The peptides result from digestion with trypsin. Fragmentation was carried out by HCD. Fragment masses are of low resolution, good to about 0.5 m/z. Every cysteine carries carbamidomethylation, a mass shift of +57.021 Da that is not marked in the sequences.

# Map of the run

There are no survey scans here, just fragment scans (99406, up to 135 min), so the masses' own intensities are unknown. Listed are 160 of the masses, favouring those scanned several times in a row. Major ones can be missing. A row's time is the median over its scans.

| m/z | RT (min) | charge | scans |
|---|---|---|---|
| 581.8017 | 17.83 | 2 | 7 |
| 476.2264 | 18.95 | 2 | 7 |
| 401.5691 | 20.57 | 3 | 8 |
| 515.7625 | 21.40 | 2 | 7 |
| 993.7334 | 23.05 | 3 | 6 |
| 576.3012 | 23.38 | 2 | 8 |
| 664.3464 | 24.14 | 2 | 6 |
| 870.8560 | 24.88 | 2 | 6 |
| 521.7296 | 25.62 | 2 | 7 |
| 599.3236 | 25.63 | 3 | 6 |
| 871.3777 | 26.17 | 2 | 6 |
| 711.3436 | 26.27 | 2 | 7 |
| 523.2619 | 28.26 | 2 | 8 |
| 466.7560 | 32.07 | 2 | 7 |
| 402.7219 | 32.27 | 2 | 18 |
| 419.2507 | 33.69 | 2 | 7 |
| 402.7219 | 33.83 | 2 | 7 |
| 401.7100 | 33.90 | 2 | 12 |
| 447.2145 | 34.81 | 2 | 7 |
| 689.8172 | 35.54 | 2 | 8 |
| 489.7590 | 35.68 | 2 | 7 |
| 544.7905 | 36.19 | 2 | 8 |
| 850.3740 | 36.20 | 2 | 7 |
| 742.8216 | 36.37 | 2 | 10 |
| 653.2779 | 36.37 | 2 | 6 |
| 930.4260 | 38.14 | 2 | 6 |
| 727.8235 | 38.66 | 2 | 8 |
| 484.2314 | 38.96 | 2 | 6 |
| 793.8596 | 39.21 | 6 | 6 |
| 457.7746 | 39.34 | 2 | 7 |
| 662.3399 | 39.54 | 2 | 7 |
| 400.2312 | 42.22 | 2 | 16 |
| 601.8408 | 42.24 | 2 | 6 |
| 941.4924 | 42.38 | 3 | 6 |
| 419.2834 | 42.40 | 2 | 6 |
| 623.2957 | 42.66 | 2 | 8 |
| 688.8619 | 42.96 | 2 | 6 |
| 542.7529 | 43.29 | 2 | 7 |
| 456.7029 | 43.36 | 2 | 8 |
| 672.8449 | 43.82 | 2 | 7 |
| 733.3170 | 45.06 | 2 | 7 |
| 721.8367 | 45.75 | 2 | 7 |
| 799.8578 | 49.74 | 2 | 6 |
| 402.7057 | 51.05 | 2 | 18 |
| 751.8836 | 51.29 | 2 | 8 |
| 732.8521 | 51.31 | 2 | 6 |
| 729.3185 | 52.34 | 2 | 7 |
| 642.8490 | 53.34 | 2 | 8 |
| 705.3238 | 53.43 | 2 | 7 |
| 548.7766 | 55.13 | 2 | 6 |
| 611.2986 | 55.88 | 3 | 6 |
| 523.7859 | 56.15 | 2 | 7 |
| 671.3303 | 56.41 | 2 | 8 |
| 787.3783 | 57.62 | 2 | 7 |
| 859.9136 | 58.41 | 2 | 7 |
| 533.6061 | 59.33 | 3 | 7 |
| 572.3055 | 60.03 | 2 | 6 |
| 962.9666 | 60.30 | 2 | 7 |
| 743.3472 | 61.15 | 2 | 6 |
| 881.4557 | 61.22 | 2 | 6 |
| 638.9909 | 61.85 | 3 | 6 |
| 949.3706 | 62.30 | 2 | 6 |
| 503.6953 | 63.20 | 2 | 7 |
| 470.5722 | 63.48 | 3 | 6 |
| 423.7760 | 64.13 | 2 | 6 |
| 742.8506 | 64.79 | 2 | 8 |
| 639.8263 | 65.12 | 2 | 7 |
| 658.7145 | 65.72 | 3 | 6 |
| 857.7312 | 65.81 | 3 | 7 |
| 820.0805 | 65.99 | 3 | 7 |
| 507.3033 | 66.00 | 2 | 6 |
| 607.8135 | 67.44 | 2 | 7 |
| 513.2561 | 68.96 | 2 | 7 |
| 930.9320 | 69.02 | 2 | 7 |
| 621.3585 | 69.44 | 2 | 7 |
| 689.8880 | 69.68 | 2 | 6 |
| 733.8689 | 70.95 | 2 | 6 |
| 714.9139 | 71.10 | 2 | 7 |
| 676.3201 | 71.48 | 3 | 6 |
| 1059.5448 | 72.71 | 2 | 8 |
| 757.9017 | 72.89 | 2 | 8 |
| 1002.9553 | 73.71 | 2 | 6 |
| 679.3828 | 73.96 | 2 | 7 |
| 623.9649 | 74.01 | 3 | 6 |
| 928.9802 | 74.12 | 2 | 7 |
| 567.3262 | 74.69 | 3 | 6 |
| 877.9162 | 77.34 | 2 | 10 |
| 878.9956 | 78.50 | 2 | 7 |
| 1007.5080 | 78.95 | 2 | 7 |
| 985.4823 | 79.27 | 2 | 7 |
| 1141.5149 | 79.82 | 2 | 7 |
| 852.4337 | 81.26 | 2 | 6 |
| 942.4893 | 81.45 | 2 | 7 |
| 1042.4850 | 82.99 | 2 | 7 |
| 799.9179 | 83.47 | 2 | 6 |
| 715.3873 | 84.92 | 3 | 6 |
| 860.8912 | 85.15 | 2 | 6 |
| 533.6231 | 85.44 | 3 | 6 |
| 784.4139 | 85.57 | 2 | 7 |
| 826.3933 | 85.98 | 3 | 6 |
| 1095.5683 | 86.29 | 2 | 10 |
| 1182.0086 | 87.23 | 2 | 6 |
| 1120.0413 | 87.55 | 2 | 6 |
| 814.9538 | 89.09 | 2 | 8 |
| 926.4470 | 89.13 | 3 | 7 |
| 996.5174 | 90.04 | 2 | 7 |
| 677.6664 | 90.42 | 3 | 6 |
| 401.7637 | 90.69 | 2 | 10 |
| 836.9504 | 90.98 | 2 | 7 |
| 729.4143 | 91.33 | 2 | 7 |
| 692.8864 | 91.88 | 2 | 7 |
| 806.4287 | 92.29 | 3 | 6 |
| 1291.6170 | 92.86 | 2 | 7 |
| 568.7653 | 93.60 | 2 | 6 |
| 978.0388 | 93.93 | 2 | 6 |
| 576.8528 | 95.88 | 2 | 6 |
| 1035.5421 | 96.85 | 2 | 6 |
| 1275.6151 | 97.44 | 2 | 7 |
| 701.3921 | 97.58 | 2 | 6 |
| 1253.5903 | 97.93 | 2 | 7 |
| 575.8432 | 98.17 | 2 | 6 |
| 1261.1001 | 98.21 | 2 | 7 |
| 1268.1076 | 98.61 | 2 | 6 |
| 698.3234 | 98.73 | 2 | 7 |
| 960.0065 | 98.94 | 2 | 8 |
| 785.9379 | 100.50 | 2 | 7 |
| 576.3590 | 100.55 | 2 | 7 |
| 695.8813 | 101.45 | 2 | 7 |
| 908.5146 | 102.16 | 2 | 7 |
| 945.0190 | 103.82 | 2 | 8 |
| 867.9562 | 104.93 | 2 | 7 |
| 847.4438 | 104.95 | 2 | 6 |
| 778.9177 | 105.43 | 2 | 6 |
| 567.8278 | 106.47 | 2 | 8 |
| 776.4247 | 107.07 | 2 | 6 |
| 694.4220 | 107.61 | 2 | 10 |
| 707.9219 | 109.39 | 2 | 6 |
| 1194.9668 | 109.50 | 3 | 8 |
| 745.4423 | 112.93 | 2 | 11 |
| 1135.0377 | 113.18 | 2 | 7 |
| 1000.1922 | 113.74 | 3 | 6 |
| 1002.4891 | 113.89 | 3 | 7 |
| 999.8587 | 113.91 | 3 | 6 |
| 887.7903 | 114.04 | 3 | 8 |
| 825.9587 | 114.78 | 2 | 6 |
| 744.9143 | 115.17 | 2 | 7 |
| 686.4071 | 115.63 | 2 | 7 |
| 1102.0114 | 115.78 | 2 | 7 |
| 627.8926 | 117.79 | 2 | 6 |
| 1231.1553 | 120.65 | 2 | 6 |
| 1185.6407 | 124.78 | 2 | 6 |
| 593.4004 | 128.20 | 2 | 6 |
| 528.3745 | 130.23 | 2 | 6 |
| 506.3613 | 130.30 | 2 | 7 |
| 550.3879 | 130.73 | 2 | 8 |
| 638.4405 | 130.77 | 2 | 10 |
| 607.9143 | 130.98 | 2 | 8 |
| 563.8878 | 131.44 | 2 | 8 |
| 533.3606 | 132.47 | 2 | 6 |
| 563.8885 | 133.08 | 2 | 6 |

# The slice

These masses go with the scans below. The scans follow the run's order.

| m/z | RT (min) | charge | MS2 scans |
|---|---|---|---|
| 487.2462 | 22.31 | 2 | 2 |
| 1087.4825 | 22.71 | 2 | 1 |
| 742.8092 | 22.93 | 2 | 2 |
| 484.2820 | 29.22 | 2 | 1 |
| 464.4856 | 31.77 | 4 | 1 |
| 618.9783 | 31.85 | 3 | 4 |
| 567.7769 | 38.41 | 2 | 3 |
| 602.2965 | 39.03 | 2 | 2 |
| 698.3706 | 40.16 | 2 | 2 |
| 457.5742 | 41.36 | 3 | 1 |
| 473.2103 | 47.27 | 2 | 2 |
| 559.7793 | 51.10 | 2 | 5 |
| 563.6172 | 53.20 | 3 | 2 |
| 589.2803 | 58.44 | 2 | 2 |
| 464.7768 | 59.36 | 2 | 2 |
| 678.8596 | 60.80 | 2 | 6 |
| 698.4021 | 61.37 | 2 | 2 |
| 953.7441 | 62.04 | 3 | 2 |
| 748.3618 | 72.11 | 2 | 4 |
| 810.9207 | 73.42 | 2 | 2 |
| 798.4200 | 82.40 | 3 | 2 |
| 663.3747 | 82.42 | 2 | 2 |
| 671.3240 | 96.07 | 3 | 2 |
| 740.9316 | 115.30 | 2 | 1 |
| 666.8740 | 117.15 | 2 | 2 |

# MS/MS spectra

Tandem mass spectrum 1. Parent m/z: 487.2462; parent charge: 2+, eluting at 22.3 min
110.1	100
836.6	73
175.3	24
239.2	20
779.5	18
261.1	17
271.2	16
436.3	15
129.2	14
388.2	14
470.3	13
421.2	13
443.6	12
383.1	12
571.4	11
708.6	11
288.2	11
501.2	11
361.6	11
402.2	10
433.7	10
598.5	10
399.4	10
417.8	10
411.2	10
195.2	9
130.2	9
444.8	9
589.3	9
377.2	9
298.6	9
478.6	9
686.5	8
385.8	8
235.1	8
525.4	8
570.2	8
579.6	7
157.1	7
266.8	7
Assigned peaks: y1-H2O (157.1), y1 (175.3), b2 (195.2), y2 (288.2), b4-H2O (377.2), y3-NH3 (399.4), precursor-H2O++ (478.6), y4 (579.6), b6 (686.5), y5 (708.6), y6 (779.5), y7 (836.6)
Interpretation: HGAEYQLR
ID confidence: near certain

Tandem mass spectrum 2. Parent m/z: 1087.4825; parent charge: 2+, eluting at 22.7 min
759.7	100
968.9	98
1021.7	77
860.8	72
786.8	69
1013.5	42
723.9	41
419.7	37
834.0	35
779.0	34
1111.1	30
Assigned peaks: no assignments
Interpretation: no confident match

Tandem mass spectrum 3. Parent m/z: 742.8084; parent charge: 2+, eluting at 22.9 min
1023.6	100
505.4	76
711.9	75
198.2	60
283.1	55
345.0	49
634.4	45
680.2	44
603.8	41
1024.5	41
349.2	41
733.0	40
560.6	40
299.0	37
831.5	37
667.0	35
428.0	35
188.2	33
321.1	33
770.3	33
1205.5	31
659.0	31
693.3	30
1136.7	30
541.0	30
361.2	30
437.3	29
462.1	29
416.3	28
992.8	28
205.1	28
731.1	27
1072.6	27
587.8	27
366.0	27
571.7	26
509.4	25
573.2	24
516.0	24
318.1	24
Assigned peaks: b2 (205.1), b4 (349.2), y3 (361.2), y7-H2O++ (366.0), b5 (462.1), y5 (505.4), y10 (1023.6), y10 M+1 (1024.5), y11 (1136.7)
Interpretation: GM[+15.9949]GSLGAM[+15.9949]DQGSADR
ID confidence: very likely

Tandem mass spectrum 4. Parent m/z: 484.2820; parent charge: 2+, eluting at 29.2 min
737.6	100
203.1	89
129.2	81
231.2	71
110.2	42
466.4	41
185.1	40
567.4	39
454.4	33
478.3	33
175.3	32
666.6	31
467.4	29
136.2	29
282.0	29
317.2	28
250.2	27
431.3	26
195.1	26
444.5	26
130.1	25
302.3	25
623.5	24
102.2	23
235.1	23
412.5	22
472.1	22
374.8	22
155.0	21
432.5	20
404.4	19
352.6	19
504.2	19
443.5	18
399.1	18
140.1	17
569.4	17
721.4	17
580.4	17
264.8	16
Assigned peaks: imm H (110.2), y1-H2O (129.2), a2 (203.1), b2 (231.2), b3 (302.3), y3 (317.2), y4 (454.4), y5 (567.4), y6 (666.6), y7 (737.6)
Interpretation: TEAVLHGIK
ID confidence: near certain

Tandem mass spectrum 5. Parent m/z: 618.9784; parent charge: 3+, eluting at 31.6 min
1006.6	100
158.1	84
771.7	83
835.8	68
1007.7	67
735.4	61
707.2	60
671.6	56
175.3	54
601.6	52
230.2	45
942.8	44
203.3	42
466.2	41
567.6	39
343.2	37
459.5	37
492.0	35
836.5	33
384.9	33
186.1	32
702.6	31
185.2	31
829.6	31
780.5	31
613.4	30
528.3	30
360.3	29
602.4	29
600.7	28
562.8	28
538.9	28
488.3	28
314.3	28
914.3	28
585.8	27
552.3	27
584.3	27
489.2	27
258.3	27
Assigned peaks: y1 (175.3), b2 (186.1), b3 (314.3), b10-H2O++ or b10-NH3++ (552.3), y5 (567.6), b11-H2O++ (600.7), precursor-H2O+++ (613.4), y12++ (671.6), y13++ (707.2), y7 (735.4), y14++ (771.7), b7 (780.5), y15++ (835.8)
Interpretation: NAQEAHEAIRPAGSTFR
ID confidence: near certain

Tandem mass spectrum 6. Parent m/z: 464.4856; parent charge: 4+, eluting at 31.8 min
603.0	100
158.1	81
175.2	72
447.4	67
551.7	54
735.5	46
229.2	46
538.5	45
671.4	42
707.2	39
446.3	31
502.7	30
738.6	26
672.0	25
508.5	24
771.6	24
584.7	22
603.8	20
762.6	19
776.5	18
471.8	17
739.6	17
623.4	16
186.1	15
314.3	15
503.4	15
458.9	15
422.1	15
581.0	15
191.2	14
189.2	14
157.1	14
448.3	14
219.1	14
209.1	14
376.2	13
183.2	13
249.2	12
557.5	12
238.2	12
Same neutral mass as scan 5, in a different charge state and at about the same time. Recurring here: scan 5's b2, b3, y1, y7, y12++, y13++ and y14++.
Assigned peaks: y1-H2O (157.1), a2 (158.1), y1 (175.2), b2 (186.1), b3 (314.3), y8++ (446.3), y13+++ (471.8), y9++ (502.7), y10++ (538.5), y15+++ (557.5), y11++ (603.0), a6 (623.4), y12++ (671.4), y13++ (707.2), y7 (735.5), y14++ (771.6)
Interpretation: NAQEAHEAIRPAGSTFR
ID confidence: near certain

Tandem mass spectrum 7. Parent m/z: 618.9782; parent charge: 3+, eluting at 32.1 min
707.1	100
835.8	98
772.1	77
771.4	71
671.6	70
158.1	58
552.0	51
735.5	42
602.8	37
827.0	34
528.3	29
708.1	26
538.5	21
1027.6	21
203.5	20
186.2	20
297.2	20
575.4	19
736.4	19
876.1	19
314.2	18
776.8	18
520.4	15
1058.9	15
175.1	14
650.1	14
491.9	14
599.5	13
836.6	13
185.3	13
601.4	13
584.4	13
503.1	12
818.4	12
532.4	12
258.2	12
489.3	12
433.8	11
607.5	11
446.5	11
Same neutral mass as scan 6, at another charge and at about the same time. The peaks in common include scan 6's y7, y8++, y9++, y10++, y11++, y12++, y13++ and y14++.
Assigned peaks: a2 (158.1), y1 (175.1), b2 (186.2), b3-NH3 (297.2), b3 (314.2), y8++ (446.5), y9++ (503.1), y10++ (538.5), b10-H2O++ (552.0), y11++ (602.8), y12++ (671.6), y13++ (707.1), y7 (735.5), y7 M+1 (736.4), y14++ (771.4), y15++ (835.8)
Interpretation: NAQEAHEAIRPAGSTFR
ID confidence: near certain

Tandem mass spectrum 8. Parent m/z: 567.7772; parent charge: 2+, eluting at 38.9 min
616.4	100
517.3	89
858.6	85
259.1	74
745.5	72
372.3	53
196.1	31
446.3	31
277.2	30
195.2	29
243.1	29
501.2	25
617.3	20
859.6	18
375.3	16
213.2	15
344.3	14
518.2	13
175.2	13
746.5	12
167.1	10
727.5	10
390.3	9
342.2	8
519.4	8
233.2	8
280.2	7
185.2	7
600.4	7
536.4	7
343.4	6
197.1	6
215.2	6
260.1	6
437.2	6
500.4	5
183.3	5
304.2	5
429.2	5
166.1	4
Assigned peaks: y1 (175.2), b2-H2O or y5++ (259.1), b2 (277.2), y2 (304.2), b3-H2O (372.3), y3 (375.3), b3 (390.3), y4-NH3 (429.2), y4 (446.3), y5-NH3 (500.4), b4-H2O (501.2), y5 (517.3), y5 M+1 (518.2), b5-H2O (600.4), y6 (616.4), y6 M+1 (617.3), y7-H2O (727.5), y7 (745.5), y7 M+1 (746.5), y8 (858.6), y8 M+1 (859.6)
Interpretation: EM[+15.9949]LEVAAAER
ID confidence: near certain

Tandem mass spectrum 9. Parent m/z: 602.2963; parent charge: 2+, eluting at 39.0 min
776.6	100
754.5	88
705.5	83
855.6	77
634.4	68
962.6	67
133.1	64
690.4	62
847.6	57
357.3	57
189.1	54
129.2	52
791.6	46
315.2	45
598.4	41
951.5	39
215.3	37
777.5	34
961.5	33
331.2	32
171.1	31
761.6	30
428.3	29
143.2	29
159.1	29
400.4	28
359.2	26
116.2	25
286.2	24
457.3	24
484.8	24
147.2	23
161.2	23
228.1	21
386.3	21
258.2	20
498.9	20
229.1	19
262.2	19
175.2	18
Assigned peaks: b2 (129.2), y1 (147.2), b4 (357.3), a5 (400.4), b5 (428.3), y6 (634.4), y7 (705.5), y8 (776.6), y8 M+1 (777.5), y9 (847.6), y10 (962.6)
Interpretation: AGLDAAAADDSVK
ID confidence: near certain

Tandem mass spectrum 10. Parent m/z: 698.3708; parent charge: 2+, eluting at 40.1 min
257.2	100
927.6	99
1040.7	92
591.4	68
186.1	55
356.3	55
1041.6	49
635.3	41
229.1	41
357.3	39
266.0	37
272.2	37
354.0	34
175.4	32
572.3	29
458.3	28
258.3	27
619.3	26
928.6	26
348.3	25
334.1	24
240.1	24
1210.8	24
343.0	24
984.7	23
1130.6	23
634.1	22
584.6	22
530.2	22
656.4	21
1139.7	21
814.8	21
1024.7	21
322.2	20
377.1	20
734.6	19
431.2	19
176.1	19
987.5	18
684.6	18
Assigned peaks: y1 (175.4), b2 (186.1), a3 (229.1), b3-NH3 (240.1), b3 (257.2), y2 (272.2), b4 (356.3), y4 (458.3), y8 (927.6), y8 M+1 (928.6), y9 (1040.7), y9 M+1 (1041.6), y10 (1139.7), y11 (1210.8)
Interpretation: NAAVIINNQGEPR
ID confidence: near certain

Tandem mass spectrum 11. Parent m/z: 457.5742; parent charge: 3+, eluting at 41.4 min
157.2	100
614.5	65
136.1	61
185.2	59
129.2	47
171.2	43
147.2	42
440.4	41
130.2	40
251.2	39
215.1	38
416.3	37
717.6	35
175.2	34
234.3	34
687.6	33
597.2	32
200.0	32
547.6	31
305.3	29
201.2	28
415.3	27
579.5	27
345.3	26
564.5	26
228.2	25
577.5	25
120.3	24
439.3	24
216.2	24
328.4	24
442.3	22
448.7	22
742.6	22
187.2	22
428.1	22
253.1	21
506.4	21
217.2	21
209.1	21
Assigned peaks: y1-H2O (129.2), y1 (147.2), a2 (157.2), b2 (185.2), y2 (234.3), y3 (305.3), y4-H2O (415.3), b5 (506.4), y5 (564.5), b6 (577.5)
Interpretation: ALLHAAETMQASK
ID confidence: near certain

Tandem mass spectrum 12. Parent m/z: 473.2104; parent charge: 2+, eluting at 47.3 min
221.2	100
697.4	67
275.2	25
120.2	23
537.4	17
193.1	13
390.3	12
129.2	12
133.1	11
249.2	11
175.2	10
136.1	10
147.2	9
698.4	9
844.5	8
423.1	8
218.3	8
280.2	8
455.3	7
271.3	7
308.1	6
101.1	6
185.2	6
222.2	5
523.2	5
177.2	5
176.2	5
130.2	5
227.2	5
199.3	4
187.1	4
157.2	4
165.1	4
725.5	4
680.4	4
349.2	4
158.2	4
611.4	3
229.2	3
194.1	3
Assigned peaks: imm F (120.2), y1-H2O (129.2), y1 (147.2), y2 (218.3), a2 (221.2), b2 (249.2), y3 (275.2), y6++ (349.2), y4 (390.3), y7++ (423.1), y5 (537.4), y6-NH3 (680.4), y6 (697.4), y6 M+1 (698.4), y7 (844.5)
Interpretation: TFCFDGAK
ID confidence: near certain

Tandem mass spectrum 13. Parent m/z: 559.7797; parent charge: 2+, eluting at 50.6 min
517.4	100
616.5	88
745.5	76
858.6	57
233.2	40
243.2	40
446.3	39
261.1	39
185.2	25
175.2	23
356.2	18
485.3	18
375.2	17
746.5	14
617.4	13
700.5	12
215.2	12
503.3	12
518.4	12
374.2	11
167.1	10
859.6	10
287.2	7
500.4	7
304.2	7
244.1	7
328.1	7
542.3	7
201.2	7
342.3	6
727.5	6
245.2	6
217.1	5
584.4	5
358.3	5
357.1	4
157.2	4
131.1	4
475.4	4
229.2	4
Relative to scan 8, this peptide measures about 15.99 Da lighter. Recurring here: scan 8's y1, y2, y3, y4, y5, y6, y7 and y8. Moved by the same mass: scan 8's b2 to 261.1, b3 to 374.2.
Assigned peaks: y1-H2O (157.2), y1 (175.2), a2 (233.2), b2-H2O (243.2), b2 (261.1), y2-NH3 (287.2), y2 (304.2), b3-H2O (356.2), b3-H2O M+1 (357.1), y3-NH3 (358.3), b3 (374.2), y3 (375.2), y4 (446.3), a4 (475.4), b4-H2O (485.3), y5-NH3 (500.4), b4 (503.3), y5 (517.4), y5 M+1 (518.4), b5-H2O (584.4), y6 (616.5), y6 M+1 (617.4), y7-H2O (727.5), y7 (745.5), y7 M+1 (746.5), y8 (858.6), y8 M+1 (859.6)
Interpretation: EMLEVAAAER
ID confidence: near certain

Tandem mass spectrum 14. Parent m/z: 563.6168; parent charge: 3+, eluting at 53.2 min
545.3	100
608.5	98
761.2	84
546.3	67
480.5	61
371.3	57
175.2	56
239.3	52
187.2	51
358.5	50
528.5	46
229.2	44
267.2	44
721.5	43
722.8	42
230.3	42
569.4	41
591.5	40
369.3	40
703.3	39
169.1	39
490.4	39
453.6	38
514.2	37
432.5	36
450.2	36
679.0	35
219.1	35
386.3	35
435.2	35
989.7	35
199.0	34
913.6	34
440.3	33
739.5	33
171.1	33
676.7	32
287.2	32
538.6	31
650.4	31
Assigned peaks: b2 (169.1), y1 (175.2), y4 (480.5), y5 (608.5), y12++ (703.3), y6 (721.5), y13++ (761.2)
Interpretation: APDQREDVGLQSAFR
ID confidence: very likely

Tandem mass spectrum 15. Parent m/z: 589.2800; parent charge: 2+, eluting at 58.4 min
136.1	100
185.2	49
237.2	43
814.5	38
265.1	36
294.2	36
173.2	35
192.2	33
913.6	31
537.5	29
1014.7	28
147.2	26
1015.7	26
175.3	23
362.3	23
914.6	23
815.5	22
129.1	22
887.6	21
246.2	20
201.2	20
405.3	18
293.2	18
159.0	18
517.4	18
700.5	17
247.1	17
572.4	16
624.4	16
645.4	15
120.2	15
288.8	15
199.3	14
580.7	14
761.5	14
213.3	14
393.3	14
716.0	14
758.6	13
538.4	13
Assigned peaks: imm F (120.2), y1-H2O (129.1), y1 (147.2), a2 (237.2), b2 (265.1), y2 (294.2), y3-H2O (405.3), y4 (537.5), y4 M+1 (538.4), precursor-H2O++ (580.7), b5-NH3 (624.4), y5 (700.5), y6 (814.5), y6 M+1 (815.5), y7 (913.6), y7 M+1 (914.6), y8 (1014.7)
Interpretation: YTVNYNEFK
ID confidence: near certain

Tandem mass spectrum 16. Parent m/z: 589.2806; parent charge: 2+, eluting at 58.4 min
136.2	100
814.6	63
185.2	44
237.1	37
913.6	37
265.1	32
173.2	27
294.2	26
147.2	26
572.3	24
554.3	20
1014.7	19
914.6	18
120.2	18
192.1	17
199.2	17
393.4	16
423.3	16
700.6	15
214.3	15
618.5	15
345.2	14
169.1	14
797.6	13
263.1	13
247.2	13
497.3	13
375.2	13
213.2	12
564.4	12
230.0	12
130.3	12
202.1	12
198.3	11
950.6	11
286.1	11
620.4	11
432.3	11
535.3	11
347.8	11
The same precursor as scan 15 and at about the same time. The peaks in common include that scan's b2, y1, y2, y5, y6, y7 and y8.
Assigned peaks: imm F (120.2), y1-NH3 (130.3), y1 (147.2), a2 (237.1), b2-H2O (247.2), b2 (265.1), y2 (294.2), y3 (423.3), y5 (700.6), y6-NH3 (797.6), y6 (814.6), y7 (913.6), y7 M+1 (914.6), y8 (1014.7)
Interpretation: YTVNYNEFK
ID confidence: near certain

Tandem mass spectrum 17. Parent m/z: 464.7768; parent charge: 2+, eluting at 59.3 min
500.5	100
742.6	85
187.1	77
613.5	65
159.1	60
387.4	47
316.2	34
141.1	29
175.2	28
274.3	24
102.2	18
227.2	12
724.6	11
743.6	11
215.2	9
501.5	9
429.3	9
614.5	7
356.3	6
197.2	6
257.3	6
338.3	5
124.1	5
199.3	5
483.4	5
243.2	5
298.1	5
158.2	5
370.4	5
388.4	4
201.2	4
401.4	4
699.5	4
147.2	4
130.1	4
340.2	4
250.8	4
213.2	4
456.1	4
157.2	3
Assigned peaks: y1-H2O (157.2), y1-NH3 (158.2), a2 (159.1), y1 (175.2), b2 (187.1), y4++ (250.8), y2-NH3 (257.3), y2 (274.3), b3-H2O (298.1), b3 (316.2), y3-NH3 (370.4), y3 (387.4), y3 M+1 (388.4), a4 (401.4), b4 (429.3), y4-NH3 (483.4), y4 (500.5), y4 M+1 (501.5), y5 (613.5), y5 M+1 (614.5), y6-H2O (724.6), y6 (742.6), y6 M+1 (743.6)
Interpretation: GEEILLVR
ID confidence: near certain

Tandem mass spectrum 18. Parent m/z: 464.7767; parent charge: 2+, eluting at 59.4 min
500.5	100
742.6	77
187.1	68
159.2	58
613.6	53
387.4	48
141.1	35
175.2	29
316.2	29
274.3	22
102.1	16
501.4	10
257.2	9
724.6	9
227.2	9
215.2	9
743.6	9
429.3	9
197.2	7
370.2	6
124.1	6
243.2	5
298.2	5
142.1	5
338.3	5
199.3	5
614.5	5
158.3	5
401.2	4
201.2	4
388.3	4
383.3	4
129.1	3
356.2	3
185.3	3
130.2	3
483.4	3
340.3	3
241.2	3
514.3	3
The same precursor as scan 17 and at about the same time. The peaks in common include that scan's b3, b4, y1, y2, y3, y4, y5 and y6.
Assigned peaks: a2 (159.2), y1 (175.2), b2 (187.1), y2-NH3 (257.2), y2 (274.3), b3-H2O (298.2), b3 (316.2), y3-NH3 (370.2), y3 (387.4), y3 M+1 (388.3), b4 (429.3), y4-NH3 (483.4), y4 (500.5), y4 M+1 (501.4), y5 (613.6), y5 M+1 (614.5), y6-H2O (724.6), y6 (742.6), y6 M+1 (743.6)
Interpretation: GEEILLVR
ID confidence: near certain

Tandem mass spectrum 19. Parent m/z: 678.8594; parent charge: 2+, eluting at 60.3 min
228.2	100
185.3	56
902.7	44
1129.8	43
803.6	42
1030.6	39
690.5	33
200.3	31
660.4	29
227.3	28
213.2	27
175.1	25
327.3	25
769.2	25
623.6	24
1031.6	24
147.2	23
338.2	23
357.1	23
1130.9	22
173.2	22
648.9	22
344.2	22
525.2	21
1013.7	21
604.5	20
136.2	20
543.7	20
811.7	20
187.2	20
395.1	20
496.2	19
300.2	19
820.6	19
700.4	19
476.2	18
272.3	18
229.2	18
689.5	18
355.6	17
Assigned peaks: y1 (175.1), a2 (200.3), b2 (228.2), b3 (327.3), y3-NH3 (344.2), y4 (476.2), y6 (690.5), y7 (803.6), y8 (902.7), y9-NH3 (1013.7), y9 (1030.6), y9 M+1 (1031.6), y10 (1129.8), y10 M+1 (1130.9)
Interpretation: VQVQVIDVDEGR
ID confidence: near certain

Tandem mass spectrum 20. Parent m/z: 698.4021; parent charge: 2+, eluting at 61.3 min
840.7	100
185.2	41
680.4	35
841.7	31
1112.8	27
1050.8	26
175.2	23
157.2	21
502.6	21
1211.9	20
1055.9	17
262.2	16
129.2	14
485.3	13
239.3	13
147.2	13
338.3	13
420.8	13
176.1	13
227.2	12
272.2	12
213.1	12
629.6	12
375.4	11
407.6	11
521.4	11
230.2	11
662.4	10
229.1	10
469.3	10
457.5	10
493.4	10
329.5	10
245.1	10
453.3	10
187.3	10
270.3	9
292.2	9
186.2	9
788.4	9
Assigned peaks: a2 or y1-H2O (157.2), y1 (175.2), b2 (185.2), y4 (502.6), y7 (840.7), y7 M+1 (841.7), y9 (1055.9), y10 (1112.8), y11 (1211.9)
Interpretation: LAVGSQPQLEVVR
ID confidence: near certain

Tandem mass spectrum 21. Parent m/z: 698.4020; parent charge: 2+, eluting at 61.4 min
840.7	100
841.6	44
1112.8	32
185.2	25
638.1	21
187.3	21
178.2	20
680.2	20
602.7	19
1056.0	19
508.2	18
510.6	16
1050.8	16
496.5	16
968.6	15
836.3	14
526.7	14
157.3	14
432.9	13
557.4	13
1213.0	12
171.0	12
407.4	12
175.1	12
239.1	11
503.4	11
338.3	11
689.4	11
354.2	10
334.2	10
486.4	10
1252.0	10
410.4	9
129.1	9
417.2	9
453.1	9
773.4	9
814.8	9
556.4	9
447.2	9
The same precursor as scan 20 and at about the same time. The peaks in common include that scan's b2, y1, y7, y9 and y10.
Assigned peaks: a2 or y1-H2O (157.3), y1 (175.1), b2 (185.2), b5-H2O (410.4), b6 (556.4), precursor-H2O++ (689.4), y7 (840.7), y7 M+1 (841.6), y8 (968.6), y9 (1056.0), y10 (1112.8)
Interpretation: LAVGSQPQLEVVR
ID confidence: near certain

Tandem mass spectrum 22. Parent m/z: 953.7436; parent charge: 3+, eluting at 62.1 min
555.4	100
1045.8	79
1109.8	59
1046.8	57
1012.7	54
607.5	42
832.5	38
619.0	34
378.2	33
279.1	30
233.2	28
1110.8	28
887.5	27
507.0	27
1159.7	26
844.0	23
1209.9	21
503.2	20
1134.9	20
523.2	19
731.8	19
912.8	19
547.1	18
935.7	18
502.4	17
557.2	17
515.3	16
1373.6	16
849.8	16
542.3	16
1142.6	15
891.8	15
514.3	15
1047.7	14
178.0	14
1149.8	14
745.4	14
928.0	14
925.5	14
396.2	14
Assigned peaks: no assignments
Interpretation: no peptide assigned

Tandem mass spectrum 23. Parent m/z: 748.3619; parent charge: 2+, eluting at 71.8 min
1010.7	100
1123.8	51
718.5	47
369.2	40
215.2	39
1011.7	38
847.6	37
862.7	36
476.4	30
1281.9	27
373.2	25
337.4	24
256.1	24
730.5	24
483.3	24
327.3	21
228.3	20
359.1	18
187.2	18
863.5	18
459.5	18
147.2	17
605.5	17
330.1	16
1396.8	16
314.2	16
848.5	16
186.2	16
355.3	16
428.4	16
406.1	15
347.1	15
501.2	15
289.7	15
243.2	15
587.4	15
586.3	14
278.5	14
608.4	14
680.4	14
Assigned peaks: y1 (147.2), a2 (187.2), b2 (215.2), b4-H2O (355.3), b4 (373.2), y4 (476.4), y5-H2O (587.4), y5 (605.5), y6 (718.5), y7 (847.6), y7 M+1 (848.5), y8 (1010.7), y8 M+1 (1011.7), y9 (1123.8), y11 (1281.9), y12 (1396.8)
Interpretation: VDGTLYELEEAEK
ID confidence: near certain

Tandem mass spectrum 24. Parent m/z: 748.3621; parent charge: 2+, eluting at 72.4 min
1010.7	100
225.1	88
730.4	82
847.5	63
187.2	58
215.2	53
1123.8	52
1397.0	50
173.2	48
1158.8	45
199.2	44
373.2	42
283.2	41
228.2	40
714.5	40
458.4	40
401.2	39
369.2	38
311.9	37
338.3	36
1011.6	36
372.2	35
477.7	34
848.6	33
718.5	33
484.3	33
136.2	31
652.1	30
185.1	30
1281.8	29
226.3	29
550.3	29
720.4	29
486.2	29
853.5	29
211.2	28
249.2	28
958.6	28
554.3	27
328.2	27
Same precursor as scan 23. Shared peaks include that scan's b2, b4, y6, y7, y8, y9, y11 and y12.
Assigned peaks: imm Y (136.2), a2 (187.2), b2 (215.2), b4 (373.2), a5 or y4-H2O (458.4), b5 (486.2), y6 (718.5), y7 (847.5), y7 M+1 (848.6), y8 (1010.7), y8 M+1 (1011.6), y9 (1123.8), y11 (1281.8), y12 (1397.0)
Interpretation: VDGTLYELEEAEK
ID confidence: near certain

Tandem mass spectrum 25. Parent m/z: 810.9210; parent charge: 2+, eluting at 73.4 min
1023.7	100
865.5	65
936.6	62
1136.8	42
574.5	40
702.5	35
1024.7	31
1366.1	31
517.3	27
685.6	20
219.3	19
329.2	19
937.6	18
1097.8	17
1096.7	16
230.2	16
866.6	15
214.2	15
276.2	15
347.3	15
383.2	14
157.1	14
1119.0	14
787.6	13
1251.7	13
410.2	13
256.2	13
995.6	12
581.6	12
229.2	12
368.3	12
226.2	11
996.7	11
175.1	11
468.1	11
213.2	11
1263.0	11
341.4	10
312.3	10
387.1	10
Assigned peaks: b2 (157.1), y1 (175.1), b3 (256.2), y2 (276.2), y3-H2O (329.2), y3 (347.3), y5 (517.3), y6 (574.5), b6-NH3 (581.6), b7 or y7-NH3 (685.6), y7 (702.5), y8 (865.5), y8 M+1 (866.6), y9 (936.6), y9 M+1 (937.6), y10 (1023.7), y10 M+1 (1024.7), y11 (1136.8), y12 (1251.7), y13 (1366.1)
Interpretation: GVVNDLSAYQGGLATR
ID confidence: near certain

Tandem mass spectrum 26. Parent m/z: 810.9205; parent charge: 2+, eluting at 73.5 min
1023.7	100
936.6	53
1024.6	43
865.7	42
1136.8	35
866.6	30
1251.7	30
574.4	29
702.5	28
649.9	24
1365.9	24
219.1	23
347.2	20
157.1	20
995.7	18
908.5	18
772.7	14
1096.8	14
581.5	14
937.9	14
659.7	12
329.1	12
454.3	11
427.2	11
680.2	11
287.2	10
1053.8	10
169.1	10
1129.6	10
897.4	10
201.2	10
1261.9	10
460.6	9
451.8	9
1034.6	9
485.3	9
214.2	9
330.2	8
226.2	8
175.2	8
Same precursor as scan 25 and at about the same time. Shared peaks include scan 25's y6, y7, y8, y9, y10, y11, y12 and y13.
Assigned peaks: b2 (157.1), y1 (175.2), y3 (347.2), y4 (460.6), b5 (485.3), y6 (574.4), b6-NH3 (581.5), y7 (702.5), y8 (865.7), y9 (936.6), y10 (1023.7), y10 M+1 (1024.6), y11 (1136.8), y12 (1251.7), y13 (1365.9)
Interpretation: GVVNDLSAYQGGLATR
ID confidence: near certain

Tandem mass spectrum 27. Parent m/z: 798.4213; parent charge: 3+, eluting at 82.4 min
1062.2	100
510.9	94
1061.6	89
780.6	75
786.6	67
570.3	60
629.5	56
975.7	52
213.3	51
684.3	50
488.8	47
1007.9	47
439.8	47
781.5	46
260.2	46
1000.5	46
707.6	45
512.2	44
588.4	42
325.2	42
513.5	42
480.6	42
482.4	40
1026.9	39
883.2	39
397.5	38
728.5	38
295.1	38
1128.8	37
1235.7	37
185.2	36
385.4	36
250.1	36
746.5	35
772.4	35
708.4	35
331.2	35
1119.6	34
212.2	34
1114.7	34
Assigned peaks: y2 (260.2), y3 (331.2), y6 (629.5), y14++ (746.5), b17++ (883.2), y20++ (1061.6)
Interpretation: ATVPVALHLDHGSSYESALNAIK
ID confidence: toss-up

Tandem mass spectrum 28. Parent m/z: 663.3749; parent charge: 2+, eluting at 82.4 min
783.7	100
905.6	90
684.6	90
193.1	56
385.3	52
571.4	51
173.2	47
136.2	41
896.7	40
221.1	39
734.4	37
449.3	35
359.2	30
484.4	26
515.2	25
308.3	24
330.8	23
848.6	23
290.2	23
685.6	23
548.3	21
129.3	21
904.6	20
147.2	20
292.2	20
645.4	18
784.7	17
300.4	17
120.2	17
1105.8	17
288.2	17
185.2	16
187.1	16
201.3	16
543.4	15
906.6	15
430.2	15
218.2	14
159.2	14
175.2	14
Assigned peaks: a2 (159.2), y1 (175.2), b2 (187.1), y2 (288.2), b4 (359.2), y3 (385.3), b5 (430.2), y4 (484.4), b6 (543.4), y5 (571.4), y6 (684.6), y6 M+1 (685.6), y7 (783.7), y7 M+1 (784.7), y8 (896.7)
Interpretation: ADGDALVLSVPIR
ID confidence: near certain

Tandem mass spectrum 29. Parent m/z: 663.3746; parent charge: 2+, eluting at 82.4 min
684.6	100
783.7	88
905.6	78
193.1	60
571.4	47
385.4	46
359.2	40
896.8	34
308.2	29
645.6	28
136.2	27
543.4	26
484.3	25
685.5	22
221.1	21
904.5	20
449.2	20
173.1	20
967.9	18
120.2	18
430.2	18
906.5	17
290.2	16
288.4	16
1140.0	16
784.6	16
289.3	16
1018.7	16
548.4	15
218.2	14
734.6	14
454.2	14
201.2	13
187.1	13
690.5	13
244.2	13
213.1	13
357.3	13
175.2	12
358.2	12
Same precursor as scan 28 and at about the same time. Shared peaks include that scan's b6, y1, y2, y3, y5, y6, y7 and y8.
Assigned peaks: y1 (175.2), b2 (187.1), b3 (244.2), y2 (288.4), b4 (359.2), y3 (385.4), b5 (430.2), y8++ (449.2), y4 or y9++ (484.3), b6 (543.4), y5 (571.4), y6 (684.6), y6 M+1 (685.5), y7 (783.7), y7 M+1 (784.6), y8 (896.8), y9 (967.9), y11 (1140.0)
Interpretation: ADGDALVLSVPIR
ID confidence: near certain

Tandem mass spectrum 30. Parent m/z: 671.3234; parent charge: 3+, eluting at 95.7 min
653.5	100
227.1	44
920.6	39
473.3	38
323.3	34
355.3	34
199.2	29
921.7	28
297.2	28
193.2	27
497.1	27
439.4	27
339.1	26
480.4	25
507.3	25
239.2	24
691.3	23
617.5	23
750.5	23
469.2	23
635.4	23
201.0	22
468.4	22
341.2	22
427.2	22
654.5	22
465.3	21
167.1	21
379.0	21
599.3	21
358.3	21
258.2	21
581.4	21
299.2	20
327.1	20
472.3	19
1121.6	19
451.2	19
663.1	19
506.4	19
Assigned peaks: no assignments
Interpretation: no reliable match

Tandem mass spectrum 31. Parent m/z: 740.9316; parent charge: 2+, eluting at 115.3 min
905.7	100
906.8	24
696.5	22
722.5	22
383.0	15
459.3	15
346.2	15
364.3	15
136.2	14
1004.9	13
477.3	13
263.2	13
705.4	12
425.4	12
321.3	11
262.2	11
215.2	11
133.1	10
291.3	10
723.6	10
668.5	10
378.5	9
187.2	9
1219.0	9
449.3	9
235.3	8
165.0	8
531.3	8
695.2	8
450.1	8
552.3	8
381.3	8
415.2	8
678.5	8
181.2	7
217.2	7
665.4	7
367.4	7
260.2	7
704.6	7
Assigned peaks: a2 (235.3), b2 (263.2), y2-NH3 (321.3), b3-H2O (346.2), b3 (364.3), a4 (449.3), b4-H2O (459.3), b4 (477.3), y5-NH3 (678.5), y7 (905.7), y7 M+1 (906.8), y8 (1004.9), y10 (1219.0)
Interpretation: YVTLVPILPFYR
ID confidence: very likely

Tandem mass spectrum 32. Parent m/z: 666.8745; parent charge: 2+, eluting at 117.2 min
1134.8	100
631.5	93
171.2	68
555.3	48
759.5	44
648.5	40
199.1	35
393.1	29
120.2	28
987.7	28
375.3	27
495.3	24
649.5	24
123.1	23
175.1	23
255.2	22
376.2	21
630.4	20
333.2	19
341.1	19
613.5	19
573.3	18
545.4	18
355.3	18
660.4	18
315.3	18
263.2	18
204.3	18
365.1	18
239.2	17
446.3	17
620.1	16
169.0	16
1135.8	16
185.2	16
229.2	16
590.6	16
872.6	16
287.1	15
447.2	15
Assigned peaks: imm F (120.2), a2 (171.2), b2 (199.1), y2 (204.3), y3-H2O (315.3), y3 (333.2), y4 (446.3), y5 (545.4), y6 (660.4), y7 (759.5), y8 (872.6), y9 (987.7), y10 (1134.8), y10 M+1 (1135.8)
Interpretation: VVFDLVDVLEGK
ID confidence: near certain

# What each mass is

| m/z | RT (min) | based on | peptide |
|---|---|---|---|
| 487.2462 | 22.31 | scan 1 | HGAEYQLR |
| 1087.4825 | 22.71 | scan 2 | not assigned |
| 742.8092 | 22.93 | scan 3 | GM[+15.9949]GSLGAM[+15.9949]DQGSADR |
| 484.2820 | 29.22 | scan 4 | TEAVLHGIK |
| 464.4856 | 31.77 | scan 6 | NAQEAHEAIRPAGSTFR |
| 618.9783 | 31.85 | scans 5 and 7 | NAQEAHEAIRPAGSTFR |
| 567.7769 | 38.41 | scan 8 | EM[+15.9949]LEVAAAER |
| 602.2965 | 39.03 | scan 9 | AGLDAAAADDSVK |
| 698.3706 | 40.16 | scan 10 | NAAVIINNQGEPR |
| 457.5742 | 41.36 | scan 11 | ALLHAAETMQASK |
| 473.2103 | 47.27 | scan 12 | TFCFDGAK |
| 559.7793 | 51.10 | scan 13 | EMLEVAAAER |
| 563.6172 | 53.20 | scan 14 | APDQREDVGLQSAFR |
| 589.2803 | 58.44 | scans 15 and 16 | YTVNYNEFK |
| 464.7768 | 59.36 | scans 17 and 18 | GEEILLVR |
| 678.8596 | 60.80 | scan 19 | VQVQVIDVDEGR |
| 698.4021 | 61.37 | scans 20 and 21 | LAVGSQPQLEVVR |
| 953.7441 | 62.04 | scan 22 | not assigned |
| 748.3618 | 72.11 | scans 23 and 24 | VDGTLYELEEAEK |
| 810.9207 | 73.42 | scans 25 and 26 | GVVNDLSAYQGGLATR |
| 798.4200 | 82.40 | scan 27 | ATVPVALHLDHGSSYESALNAIK (uncertain) |
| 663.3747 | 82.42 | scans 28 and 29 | ADGDALVLSVPIR |
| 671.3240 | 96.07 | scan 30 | not assigned |
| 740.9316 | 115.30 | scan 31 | YVTLVPILPFYR |
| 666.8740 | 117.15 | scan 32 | VVFDLVDVLEGK |